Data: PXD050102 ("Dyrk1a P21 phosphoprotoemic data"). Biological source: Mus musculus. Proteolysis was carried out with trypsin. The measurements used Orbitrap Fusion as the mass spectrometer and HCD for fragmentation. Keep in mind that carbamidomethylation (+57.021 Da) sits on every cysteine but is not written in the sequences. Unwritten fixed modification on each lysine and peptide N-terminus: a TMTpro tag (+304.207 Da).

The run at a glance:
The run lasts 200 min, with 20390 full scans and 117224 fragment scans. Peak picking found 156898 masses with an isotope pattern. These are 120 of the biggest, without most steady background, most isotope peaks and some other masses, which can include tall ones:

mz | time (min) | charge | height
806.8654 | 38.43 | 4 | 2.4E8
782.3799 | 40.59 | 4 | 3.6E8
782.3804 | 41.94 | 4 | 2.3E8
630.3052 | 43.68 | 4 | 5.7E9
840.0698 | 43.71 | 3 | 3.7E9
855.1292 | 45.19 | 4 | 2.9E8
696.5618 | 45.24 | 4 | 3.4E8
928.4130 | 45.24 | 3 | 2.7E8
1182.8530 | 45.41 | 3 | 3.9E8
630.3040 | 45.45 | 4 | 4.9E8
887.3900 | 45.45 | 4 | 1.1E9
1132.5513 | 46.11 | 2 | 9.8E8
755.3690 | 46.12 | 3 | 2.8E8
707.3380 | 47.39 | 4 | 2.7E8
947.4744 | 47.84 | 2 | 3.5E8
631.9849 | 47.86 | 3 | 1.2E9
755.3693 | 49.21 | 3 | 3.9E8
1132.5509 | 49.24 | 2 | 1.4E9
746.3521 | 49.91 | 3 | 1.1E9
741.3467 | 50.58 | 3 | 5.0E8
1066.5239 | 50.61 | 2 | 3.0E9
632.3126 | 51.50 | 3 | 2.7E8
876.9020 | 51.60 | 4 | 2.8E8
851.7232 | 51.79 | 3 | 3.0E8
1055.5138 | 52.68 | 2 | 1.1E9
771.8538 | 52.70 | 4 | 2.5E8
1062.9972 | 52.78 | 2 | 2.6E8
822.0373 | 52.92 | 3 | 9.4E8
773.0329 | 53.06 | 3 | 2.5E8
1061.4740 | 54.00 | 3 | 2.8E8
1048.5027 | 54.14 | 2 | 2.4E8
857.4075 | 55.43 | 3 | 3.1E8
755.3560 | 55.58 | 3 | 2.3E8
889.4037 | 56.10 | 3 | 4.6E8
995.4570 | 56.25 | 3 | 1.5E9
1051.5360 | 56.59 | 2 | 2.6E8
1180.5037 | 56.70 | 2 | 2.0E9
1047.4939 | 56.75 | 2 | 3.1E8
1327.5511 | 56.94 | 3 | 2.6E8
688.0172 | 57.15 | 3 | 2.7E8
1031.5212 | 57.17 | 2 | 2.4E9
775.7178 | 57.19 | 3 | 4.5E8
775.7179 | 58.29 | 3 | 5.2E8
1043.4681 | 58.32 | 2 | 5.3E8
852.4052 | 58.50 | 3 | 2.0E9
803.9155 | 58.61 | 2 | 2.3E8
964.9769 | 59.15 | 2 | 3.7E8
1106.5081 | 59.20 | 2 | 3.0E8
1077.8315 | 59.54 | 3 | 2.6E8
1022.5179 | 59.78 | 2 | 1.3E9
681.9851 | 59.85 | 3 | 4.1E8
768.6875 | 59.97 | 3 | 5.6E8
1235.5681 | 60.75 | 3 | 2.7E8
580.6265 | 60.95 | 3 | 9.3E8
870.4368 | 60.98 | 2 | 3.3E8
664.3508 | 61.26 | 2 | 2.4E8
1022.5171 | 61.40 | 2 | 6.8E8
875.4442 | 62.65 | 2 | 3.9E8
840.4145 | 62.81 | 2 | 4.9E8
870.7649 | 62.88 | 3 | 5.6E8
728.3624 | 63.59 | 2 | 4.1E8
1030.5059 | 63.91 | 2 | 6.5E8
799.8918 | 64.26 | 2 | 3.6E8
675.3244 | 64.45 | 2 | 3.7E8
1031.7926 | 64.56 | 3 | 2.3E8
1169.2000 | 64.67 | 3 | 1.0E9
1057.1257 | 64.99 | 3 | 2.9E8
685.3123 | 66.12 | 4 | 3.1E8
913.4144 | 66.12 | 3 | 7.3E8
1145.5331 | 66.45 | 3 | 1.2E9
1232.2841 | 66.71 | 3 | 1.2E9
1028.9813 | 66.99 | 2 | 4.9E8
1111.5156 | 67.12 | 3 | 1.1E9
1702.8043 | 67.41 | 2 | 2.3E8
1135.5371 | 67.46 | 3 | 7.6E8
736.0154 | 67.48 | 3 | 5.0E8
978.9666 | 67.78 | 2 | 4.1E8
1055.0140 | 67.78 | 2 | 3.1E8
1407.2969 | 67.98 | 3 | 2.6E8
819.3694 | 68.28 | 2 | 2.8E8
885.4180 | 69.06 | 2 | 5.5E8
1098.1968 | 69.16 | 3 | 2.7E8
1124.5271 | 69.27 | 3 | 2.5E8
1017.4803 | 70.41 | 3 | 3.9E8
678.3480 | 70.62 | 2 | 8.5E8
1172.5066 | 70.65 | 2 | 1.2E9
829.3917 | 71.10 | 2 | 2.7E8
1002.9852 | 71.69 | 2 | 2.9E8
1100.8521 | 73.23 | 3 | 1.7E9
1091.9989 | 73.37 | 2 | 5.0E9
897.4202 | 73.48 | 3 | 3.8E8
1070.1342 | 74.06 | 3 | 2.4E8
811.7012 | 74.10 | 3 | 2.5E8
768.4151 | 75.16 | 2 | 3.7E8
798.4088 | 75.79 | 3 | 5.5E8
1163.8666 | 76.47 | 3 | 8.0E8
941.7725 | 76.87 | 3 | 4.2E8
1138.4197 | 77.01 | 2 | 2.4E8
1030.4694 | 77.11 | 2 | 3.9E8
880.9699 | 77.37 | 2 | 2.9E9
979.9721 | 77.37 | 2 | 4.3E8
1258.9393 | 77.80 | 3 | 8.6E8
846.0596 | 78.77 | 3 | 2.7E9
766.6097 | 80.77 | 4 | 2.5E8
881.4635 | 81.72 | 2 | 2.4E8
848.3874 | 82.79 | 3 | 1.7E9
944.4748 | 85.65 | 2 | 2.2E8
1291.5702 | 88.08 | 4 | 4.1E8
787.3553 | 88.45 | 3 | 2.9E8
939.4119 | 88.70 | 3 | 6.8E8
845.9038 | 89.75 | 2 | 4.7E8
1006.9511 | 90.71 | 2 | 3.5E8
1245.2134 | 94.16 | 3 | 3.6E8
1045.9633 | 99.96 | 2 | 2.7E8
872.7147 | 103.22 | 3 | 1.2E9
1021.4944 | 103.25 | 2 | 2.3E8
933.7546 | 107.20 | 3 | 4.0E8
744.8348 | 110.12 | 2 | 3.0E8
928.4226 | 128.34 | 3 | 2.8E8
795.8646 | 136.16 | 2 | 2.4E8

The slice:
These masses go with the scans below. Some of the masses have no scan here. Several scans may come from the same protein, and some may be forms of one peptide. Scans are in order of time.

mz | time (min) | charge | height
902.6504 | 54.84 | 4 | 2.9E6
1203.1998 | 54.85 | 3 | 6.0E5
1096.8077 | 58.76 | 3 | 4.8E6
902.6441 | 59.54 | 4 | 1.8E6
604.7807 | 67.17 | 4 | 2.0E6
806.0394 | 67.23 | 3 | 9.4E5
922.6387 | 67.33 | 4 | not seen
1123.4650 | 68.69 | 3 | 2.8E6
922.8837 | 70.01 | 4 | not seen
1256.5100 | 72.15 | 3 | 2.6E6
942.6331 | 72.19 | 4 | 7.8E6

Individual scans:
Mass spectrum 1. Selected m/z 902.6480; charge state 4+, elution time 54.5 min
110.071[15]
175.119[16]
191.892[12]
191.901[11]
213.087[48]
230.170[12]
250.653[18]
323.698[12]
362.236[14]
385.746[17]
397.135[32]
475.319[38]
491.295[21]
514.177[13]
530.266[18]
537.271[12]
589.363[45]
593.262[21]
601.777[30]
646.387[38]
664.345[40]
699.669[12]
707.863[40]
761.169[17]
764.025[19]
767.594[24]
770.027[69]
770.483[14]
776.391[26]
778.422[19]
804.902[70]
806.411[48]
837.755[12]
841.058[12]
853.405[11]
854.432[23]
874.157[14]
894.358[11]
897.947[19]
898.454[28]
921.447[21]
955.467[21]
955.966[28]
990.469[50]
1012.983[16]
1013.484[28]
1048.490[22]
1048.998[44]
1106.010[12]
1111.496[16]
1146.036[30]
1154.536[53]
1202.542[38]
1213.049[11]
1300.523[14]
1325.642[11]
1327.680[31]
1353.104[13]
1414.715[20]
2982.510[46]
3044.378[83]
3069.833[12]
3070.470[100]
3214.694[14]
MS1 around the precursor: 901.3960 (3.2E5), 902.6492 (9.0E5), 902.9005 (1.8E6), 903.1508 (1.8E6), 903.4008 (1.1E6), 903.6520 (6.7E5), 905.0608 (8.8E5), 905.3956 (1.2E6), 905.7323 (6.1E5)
Rank 1: GLNGCDS(+79.97)PDPDADDSVGHSPESEDKYR (99%)
Source protein: Myocyte-specific enhancer factor 2C (Mef2c, Q8CFN5)
Fragment matches: imm(H) 110.071; y1 175.119; internal-PD 213.087; b1 362.236; y3 2+ 385.746; b2 475.319; internal-PDADD 514.177; b3 589.363; b4 646.387; y8 2+ 664.345; y9 2+ 707.863; y18 3+ 770.027; y3 770.483; y10 2+ 776.391; a5 778.422; y11 2+ 804.902; b5 806.411; y12 2+ 854.432; y13 2+ 897.947; y13 2+ M+1 898.454; b6 921.447; y14 2+ 955.467; y14 2+ M+1 955.966; b7-H3PO4 990.469; y15 2+ 1012.983; y15 2+ M+1 1013.484; y16 2+ 1048.490; y16 2+ M+1 1048.998; y17 2+ 1106.010; y18 2+ 1154.536; b9-H3PO4 1202.542; b9 1300.523; y8 1327.680; y9 1414.715

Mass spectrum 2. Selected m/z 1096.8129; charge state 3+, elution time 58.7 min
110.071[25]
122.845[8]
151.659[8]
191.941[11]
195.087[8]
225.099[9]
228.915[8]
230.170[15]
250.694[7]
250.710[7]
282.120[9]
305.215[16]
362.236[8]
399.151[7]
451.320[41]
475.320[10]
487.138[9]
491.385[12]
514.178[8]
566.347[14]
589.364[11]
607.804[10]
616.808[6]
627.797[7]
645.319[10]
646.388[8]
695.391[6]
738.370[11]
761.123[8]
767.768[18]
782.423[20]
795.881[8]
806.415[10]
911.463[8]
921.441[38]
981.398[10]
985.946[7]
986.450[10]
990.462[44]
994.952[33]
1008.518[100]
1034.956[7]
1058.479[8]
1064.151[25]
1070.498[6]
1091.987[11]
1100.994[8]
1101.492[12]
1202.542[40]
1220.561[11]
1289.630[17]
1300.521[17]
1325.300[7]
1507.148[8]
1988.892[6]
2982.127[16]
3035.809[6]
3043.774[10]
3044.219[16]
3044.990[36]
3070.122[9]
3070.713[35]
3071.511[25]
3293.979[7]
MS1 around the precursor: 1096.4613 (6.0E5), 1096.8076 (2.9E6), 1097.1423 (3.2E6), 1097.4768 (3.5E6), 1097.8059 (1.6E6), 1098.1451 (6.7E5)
Compared with scan 1, the neutral mass is about 319.15 Da lighter. Recurring here: that scan's b1, b2, b3, b4, b5, b6 and b9. Shifted by that mass, divided by the ion's charge: that scan's y8 to 1008.518 (y6 here), y10 2+ to 616.808 (y8 2+ here), y11 2+ to 645.319 (y9 2+ here), y13 2+ to 738.370 (y11 2+ here), y14 2+ to 795.881 (y12 2+ here).
Rank 1: GLNGCDS(+79.97)PDPDADDSVGHSPESEDK (99%)
Source protein: Myocyte-specific enhancer factor 2C (Mef2c, Q8CFN5)
Fragment matches: imm(H) 110.071; internal-GH 195.087; internal-HS 225.099; internal-GHS 282.120; cleaved tag 305.215; b1 362.236; internal-DPDA 399.151; y1 451.320; b2 475.320; internal-PDADD 514.178; y2 566.347; b3 589.364; y8-H2O 2+ 607.804; y8 2+ 616.808; y9 2+ 645.319; b4 646.388; y3 695.391; y11 2+ 738.370; y4 782.423; y12 2+ 795.881; b5 806.415; y5 911.463; b6 921.441; y16-H2O 2+ 985.946; y16-NH3 2+ 986.450; b7-H3PO4 990.462; y16 2+ 994.952; y6 1008.518; parent-H3PO4 3+ 1064.151; y18 2+ 1100.994; y18 2+ M+1 1101.492; b9-H3PO4 1202.542; y9 1289.630; b9 1300.521; y16 1988.892

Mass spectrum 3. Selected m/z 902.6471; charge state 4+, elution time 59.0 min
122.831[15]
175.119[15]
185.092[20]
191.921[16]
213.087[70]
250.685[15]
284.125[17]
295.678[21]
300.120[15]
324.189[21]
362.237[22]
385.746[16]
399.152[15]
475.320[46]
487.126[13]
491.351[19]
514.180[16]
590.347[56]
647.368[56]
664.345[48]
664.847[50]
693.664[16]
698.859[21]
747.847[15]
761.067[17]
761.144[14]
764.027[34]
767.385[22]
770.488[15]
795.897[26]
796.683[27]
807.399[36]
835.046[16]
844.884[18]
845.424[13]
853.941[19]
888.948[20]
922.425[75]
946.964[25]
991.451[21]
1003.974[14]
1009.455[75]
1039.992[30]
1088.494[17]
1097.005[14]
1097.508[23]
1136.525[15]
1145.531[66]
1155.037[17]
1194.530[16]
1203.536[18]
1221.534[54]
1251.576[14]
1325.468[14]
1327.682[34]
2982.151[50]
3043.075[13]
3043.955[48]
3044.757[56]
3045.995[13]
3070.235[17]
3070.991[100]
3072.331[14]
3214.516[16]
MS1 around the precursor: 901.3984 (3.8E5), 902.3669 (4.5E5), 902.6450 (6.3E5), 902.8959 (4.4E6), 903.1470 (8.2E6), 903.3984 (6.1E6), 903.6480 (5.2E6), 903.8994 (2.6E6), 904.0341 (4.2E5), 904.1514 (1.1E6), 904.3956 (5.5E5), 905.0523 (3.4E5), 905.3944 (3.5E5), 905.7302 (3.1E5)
The same precursor as scan 1, but 4 min later. A modification may sit on another residue here, which would move the fragments between the two sites. Shared peaks include scan 1's b1, b2, y1, y3, y3 2+, y8 and y8 2+.
Rank 1: GLNGCDSPDPDADDSVGHS(+79.97)PESEDKYR (99%)
Source protein: Myocyte-specific enhancer factor 2C (Mef2c, Q8CFN5)
Fragment matches: y1 175.119; internal-PDA 284.125; internal-DSP 300.120; b1 362.237; y3 2+ 385.746; internal-DPDA 399.152; b2 475.320; internal-PDADD 514.180; y8 2+ 664.345; y8 2+ M+1 664.847; y9-H3PO4 2+ 698.859; y9 2+ 747.847; y10-H3PO4 2+ 767.385; y3 770.488; y11-H3PO4 2+ 795.897; y18 3+ 796.683; y11 2+ 844.884; y12-H3PO4 2+ 845.424; y13-H3PO4 2+ 888.948; b7-NH3 991.451; y15-H3PO4 2+ 1003.974; y17-H3PO4 2+ 1097.005; y17-H3PO4 2+ M+1 1097.508; y18-H3PO4 2+ 1145.531; y18 2+ 1194.530; b9-NH3 1203.536; y20-H3PO4 2+ 1251.576; y8 1327.682

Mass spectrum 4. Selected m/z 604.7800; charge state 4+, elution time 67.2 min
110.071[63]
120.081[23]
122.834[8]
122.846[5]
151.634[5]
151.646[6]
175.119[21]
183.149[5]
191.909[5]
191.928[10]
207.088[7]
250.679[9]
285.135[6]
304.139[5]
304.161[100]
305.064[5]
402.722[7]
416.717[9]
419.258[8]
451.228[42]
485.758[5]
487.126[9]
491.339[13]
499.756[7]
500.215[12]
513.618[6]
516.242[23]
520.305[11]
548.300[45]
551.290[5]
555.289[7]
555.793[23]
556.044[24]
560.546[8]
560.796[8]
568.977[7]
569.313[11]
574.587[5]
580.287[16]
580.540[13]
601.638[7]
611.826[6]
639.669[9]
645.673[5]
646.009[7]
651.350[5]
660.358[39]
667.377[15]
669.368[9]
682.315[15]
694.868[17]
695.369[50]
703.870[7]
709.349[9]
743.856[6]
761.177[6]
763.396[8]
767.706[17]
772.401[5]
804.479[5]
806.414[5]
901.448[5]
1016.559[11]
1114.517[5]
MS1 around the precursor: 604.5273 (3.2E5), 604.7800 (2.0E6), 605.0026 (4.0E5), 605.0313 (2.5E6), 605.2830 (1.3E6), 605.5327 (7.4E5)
Rank 1: NEFHS(+79.97)PIGLTRPS(+79.97)PDER (95%)
Source protein: Myocyte-specific enhancer factor 2C (Mef2c, Q8CFN5)
Fragment matches: imm(H) 110.071; imm(F) 120.081; y1 175.119; internal-FH 285.135; y2 304.161; internal-HS(+79.97) 305.064; b4 2+ 416.717; b1 419.258; b5-H3PO4 2+ 451.228; b6-H3PO4 2+ 499.756; b5 2+ 500.215; y4 516.242; a2 520.305; b2 548.300; y10-H3PO4 2+ 555.289; y14 3+ 574.587; parent-H3PO4 4+ 580.287; parent-H3PO4 4+ M+1 580.540; y11-H3PO4 2+ 611.826; y12-H3PO4 2+ 660.358; a3 667.377; y6-H3PO4 682.315; b3 695.369; y12 2+ 709.349; y13-H3PO4 2+ 743.856; b5-H3PO4 901.448

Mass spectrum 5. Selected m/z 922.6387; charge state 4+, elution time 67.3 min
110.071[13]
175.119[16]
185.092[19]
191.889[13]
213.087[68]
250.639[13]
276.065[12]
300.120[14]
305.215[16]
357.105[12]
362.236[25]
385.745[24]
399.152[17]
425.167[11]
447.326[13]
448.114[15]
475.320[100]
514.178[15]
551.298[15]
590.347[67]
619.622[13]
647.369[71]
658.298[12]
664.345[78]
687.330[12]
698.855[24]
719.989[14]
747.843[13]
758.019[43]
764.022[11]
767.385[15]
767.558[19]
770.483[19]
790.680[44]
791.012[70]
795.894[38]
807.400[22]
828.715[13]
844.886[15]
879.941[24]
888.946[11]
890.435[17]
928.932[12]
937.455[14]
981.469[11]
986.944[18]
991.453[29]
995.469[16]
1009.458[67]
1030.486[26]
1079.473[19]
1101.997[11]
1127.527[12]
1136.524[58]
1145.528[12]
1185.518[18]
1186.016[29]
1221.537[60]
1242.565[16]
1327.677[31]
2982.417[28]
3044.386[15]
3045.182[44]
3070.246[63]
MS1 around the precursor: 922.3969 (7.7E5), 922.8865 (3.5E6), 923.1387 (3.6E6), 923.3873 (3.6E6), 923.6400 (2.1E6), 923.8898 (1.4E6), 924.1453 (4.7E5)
Relative to scan 1, this peptide measures about 79.96 Da heavier. Shared peaks include that scan's b1, b2, y1, y3, y3 2+, y8 and y8 2+. Shifted by that mass, divided by the ion's charge: scan 1's y9 2+ to 747.843, y11 2+ to 844.886.
Rank 1: GLNGCDSPDPDADDS(+79.97)VGHS(+79.97)PESEDKYR (55%); GLNGCDS(+79.97)PDPDADDSVGHS(+79.97)PESEDKYR (35%)
Too few site-determining ions to place the modification firmly.
Source protein: Myocyte-specific enhancer factor 2C (Mef2c, Q8CFN5)
Fragment matches for the first candidate: imm(H) 110.071; y1 175.119; internal-DSP 300.120; cleaved tag 305.215; b1 362.236; y3 2+ 385.745; internal-DPDA 399.152; internal-PDPD 425.167; a2 447.326; b2 475.320; internal-PDADD 514.178; y6 2+ 551.298; y8 2+ 664.345; y9-H3PO4 2+ 698.855; y9 2+ 747.843; y10-H3PO4 2+ 767.385; y3 770.483; y11-H3PO4 2+ 795.894; y11 2+ 844.886; y13-H3PO4 2+ 928.932; b7-NH3 991.453; y16-H3PO4 2+ 1079.473; y18-H3PO4 2+ 1185.518; y18-H3PO4 2+ M+1 1186.016; y8 1327.677

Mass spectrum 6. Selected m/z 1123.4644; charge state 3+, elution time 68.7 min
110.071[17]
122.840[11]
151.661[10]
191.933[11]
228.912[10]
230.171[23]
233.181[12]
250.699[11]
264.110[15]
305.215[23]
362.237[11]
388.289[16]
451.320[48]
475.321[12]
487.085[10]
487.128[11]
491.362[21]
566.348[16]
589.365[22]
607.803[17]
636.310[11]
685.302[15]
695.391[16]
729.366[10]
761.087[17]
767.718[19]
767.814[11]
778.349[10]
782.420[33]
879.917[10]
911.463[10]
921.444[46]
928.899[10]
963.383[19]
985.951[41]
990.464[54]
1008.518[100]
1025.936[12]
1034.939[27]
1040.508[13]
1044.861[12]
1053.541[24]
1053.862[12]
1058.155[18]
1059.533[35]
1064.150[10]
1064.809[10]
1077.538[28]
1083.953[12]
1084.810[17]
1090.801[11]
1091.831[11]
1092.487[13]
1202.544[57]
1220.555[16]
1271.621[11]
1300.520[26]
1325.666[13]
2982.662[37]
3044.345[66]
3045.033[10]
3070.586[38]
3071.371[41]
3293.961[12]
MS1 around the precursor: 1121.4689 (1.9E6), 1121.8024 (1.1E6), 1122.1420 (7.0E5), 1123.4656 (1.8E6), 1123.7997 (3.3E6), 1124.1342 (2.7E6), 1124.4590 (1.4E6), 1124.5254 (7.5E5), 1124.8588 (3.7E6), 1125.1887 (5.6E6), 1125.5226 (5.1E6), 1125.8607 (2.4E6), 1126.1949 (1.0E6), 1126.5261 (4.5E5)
Relative to scan 2, the neutral mass is about 79.95 Da heavier. Shared peaks include that scan's b6, b9, y1, y2, y3, y4, y5 and y6. Moved by the same mass, divided by the ion's charge: that scan's y9 2+ to 685.302, y11 2+ to 778.349, y16 2+ to 1034.939.
Rank 1: GLNGCDS(+79.97)PDPDADDSVGHS(+79.97)PESEDK (99%)
Source protein: Myocyte-specific enhancer factor 2C (Mef2c, Q8CFN5)
Fragment matches: imm(H) 110.071; cleaved tag 305.215; b1 362.237; y1 451.320; b2 475.321; y2 566.348; b3 589.365; y8-H3PO4 2+ 607.803; y9-H3PO4 2+ 636.310; y9 2+ 685.302; y3 695.391; y11-H3PO4 2+ 729.366; y11 2+ 778.349; y4 782.420; y14-H3PO4 2+ 879.917; y5 911.463; b6 921.444; y14 2+ 928.899; y16-H3PO4 2+ 985.951; b7-H3PO4 990.464; y6 1008.518; y16-H2O 2+ 1025.936; y16 2+ 1034.939; y7-H3PO4 1077.538; parent-H3PO4 3+ 1090.801; b9-H3PO4 1202.544; y9-H3PO4 1271.621; b9 1300.520

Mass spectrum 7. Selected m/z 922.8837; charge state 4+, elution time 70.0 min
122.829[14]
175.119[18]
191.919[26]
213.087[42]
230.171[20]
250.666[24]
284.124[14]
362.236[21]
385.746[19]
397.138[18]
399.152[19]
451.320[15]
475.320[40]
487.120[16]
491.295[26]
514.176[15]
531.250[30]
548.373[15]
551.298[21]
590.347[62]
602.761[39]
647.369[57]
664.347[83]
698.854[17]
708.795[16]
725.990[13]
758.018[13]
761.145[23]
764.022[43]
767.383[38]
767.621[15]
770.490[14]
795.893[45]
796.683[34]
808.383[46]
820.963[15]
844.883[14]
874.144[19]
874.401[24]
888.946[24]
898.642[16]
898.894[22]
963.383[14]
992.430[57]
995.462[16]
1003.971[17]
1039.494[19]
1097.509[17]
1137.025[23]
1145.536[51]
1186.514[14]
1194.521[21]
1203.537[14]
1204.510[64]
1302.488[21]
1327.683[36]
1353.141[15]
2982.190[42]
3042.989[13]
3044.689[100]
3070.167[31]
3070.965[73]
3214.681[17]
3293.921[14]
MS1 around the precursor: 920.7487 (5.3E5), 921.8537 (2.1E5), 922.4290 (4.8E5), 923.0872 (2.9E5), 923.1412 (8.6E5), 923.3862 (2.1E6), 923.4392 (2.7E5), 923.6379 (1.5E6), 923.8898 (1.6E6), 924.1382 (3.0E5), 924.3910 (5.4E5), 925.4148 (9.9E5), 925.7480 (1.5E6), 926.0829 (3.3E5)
Relative to scan 1, this peptide measures about 80.94 Da heavier. Recurring here: scan 1's b1, b2, y1, y3, y3 2+, y8 and y8 2+.
Rank 1: GLN(+0.98)GCDS(+79.97)PDPDADDS(+79.97)VGHSPESEDKYR (90%)
Source protein: Myocyte-specific enhancer factor 2C (Mef2c, Q8CFN5)
Fragment matches: y1 175.119; internal-PDA 284.124; b1 362.236; y3 2+ 385.746; internal-DPDA 399.152; b2 475.320; internal-PDADD 514.176; y6 2+ 551.298; b3 590.347; b4 647.369; y8 2+ 664.347; y9-H2O 2+ 698.854; y16 3+ 725.990; y10-H2O 2+ 767.383; y3 770.490; y11-H2O 2+ 795.893; y18 3+ 796.683; y13-H3PO4 2+ 888.946; y15-H3PO4 2+ 1003.971; y16-H3PO4 2+ 1039.494; y18-H3PO4 2+ 1145.536; y18 2+ 1194.521; b9-H3PO4 1203.537; y8 1327.683

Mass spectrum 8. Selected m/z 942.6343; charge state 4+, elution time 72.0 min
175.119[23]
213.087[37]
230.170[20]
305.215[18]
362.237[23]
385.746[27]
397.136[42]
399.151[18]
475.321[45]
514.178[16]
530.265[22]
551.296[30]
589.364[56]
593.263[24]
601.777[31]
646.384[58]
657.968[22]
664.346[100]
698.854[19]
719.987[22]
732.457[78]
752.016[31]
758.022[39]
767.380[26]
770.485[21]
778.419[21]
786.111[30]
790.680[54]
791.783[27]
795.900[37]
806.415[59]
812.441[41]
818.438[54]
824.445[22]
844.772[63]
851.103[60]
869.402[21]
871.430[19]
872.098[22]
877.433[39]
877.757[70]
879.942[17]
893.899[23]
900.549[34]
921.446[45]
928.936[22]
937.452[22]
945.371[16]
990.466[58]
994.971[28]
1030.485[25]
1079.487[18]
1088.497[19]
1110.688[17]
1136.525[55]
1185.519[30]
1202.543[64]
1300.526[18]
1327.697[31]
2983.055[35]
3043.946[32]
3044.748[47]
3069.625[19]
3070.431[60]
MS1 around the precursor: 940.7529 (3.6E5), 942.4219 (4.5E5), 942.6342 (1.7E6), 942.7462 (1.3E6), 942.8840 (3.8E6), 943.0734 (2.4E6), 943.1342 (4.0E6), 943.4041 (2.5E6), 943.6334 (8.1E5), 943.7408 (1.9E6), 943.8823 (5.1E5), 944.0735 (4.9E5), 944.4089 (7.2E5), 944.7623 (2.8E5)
Relative to scan 1, the neutral mass is about 159.95 Da heavier. The peaks in common include that scan's b4, b5, b6, b9, y1, y3, y3 2+ and y8 2+.
Rank 1: GLNGCDS(+79.97)PDPDADDS(+79.97)VGHS(+79.97)PESEDKYR (98%)
Source protein: Myocyte-specific enhancer factor 2C (Mef2c, Q8CFN5)
Fragment matches: y1 175.119; cleaved tag 305.215; b1 362.237; y3 2+ 385.746; internal-DPDA 399.151; b2 475.321; internal-PDADD 514.178; y6 2+ 551.296; b3 589.364; b4 646.384; y8 2+ 664.346; y9-H3PO4 2+ 698.854; y10-H3PO4 2+ 767.380; y3 770.485; a5 778.419; y11-H3PO4 2+ 795.900; b5 806.415; b6 921.446; y13-H3PO4 2+ 928.936; b7-H3PO4 990.466; y18-H3PO4 2+ 1185.519; b9-H3PO4 1202.543; b9 1300.526

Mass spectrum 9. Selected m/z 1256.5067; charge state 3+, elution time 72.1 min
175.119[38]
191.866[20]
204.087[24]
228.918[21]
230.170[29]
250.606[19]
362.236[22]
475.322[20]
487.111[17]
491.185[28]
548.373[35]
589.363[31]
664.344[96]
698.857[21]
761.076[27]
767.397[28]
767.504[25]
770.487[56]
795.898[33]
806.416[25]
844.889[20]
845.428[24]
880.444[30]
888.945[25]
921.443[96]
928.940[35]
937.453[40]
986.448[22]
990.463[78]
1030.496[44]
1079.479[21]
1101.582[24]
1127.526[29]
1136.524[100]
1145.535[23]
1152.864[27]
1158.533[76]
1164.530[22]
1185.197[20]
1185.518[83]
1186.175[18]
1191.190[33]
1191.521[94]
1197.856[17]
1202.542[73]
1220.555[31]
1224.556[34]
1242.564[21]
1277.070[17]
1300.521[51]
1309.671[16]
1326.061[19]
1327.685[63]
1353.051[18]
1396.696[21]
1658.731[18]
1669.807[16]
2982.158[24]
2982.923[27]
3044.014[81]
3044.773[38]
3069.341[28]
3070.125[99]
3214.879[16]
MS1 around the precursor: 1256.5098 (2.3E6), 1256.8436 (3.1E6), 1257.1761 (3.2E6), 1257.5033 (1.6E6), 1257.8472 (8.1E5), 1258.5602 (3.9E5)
The same neutral mass as scan 8, at another charge and at about the same time. Shared peaks include scan 8's b2, b3, b5, b6, b9, y1, y3 and y8 2+.
Rank 1: GLNGCDS(+79.97)PDPDADDS(+79.97)VGHS(+79.97)PESEDKYR (98%)
Source protein: Myocyte-specific enhancer factor 2C (Mef2c, Q8CFN5)
Fragment matches: y1 175.119; b1 362.236; b2 475.322; b3 589.363; y8 2+ 664.344; y9-H3PO4 2+ 698.857; y3 770.487; y11-H3PO4 2+ 795.898; b5 806.416; y11 2+ 844.889; y12-H3PO4 2+ 845.428; b6 921.443; y13-H3PO4 2+ 928.940; y14-H3PO4 2+ 986.448; b7-H3PO4 990.463; y16-H3PO4 2+ 1079.479; y6 1101.582; y18-H3PO4 2+ 1185.518; b9-H3PO4 1202.542; b9 1300.521; y8-H2O 1309.671; y8 1327.685; y9-H3PO4 1396.696

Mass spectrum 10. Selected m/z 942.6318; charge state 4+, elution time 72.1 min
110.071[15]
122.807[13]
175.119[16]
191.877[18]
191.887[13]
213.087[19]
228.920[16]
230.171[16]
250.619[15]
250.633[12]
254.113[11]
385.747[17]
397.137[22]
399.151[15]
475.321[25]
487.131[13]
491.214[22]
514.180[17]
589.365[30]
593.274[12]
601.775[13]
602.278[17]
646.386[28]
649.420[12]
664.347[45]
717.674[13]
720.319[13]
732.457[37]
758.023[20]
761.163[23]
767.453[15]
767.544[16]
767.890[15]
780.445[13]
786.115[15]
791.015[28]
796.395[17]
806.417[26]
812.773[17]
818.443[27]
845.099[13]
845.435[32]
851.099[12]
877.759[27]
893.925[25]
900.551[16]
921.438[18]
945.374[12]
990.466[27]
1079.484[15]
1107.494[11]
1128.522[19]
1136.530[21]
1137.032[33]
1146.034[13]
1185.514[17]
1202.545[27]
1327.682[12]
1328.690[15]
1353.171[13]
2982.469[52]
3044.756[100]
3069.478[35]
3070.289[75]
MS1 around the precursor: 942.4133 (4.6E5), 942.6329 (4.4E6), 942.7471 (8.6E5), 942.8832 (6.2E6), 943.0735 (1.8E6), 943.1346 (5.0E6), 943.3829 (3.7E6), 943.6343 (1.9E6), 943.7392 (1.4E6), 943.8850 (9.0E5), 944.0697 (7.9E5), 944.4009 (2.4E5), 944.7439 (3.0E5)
Same neutral mass as scan 9, at another charge and at about the same time. Recurring here: that scan's b2, b3, b5, b6, y1, y8 and y8 2+.
Rank 1: GLNGCDS(+79.97)PDPDADDS(+79.97)VGHS(+79.97)PESEDKYR (95%)
Source protein: Myocyte-specific enhancer factor 2C (Mef2c, Q8CFN5)
Fragment matches: imm(H) 110.071; y1 175.119; y3 2+ 385.747; internal-DPDA 399.151; b2 475.321; internal-PDADD 514.180; b3 589.365; b4 646.386; y8 2+ 664.347; b5 806.417; y12-H3PO4 2+ 845.435; b6 921.438; b7-H3PO4 990.466; y16-H3PO4 2+ 1079.484; b9-H3PO4 1202.545; y8 1327.682; y8 M+1 1328.690

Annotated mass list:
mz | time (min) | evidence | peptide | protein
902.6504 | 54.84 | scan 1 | GLNGCDS(+79.97)PDPDADDSVGHSPESEDKYR | Mef2c
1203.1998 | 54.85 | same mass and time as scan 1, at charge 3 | GLNGCDS(+79.97)PDPDADDSVGHSPESEDKYR | Mef2c
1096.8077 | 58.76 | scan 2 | GLNGCDS(+79.97)PDPDADDSVGHSPESEDK | Mef2c
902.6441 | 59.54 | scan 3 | GLNGCDSPDPDADDSVGHS(+79.97)PESEDKYR | Mef2c
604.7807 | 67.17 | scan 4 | NEFHS(+79.97)PIGLTRPS(+79.97)PDER | Mef2c
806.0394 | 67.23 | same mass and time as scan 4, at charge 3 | NEFHS(+79.97)PIGLTRPS(+79.97)PDER | Mef2c
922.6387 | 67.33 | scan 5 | GLNGCDSPDPDADDS(+79.97)VGHS(+79.97)PESEDKYR (site uncertain) | Mef2c
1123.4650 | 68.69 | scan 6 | GLNGCDS(+79.97)PDPDADDSVGHS(+79.97)PESEDK | Mef2c
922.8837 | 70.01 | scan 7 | GLN(+0.98)GCDS(+79.97)PDPDADDS(+79.97)VGHSPESEDKYR | Mef2c
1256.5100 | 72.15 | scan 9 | GLNGCDS(+79.97)PDPDADDS(+79.97)VGHS(+79.97)PESEDKYR | Mef2c
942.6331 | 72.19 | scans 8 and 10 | GLNGCDS(+79.97)PDPDADDS(+79.97)VGHS(+79.97)PESEDKYR | Mef2c

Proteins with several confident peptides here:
- Scans 1, 2, 3, 4, 5, 6, 7, 8, 9 and 10: 3 peptides of Myocyte-specific enhancer factor 2C (Mef2c, Q8CFN5). These scans cover residues 92-118 and 442-458 of its 474 residues.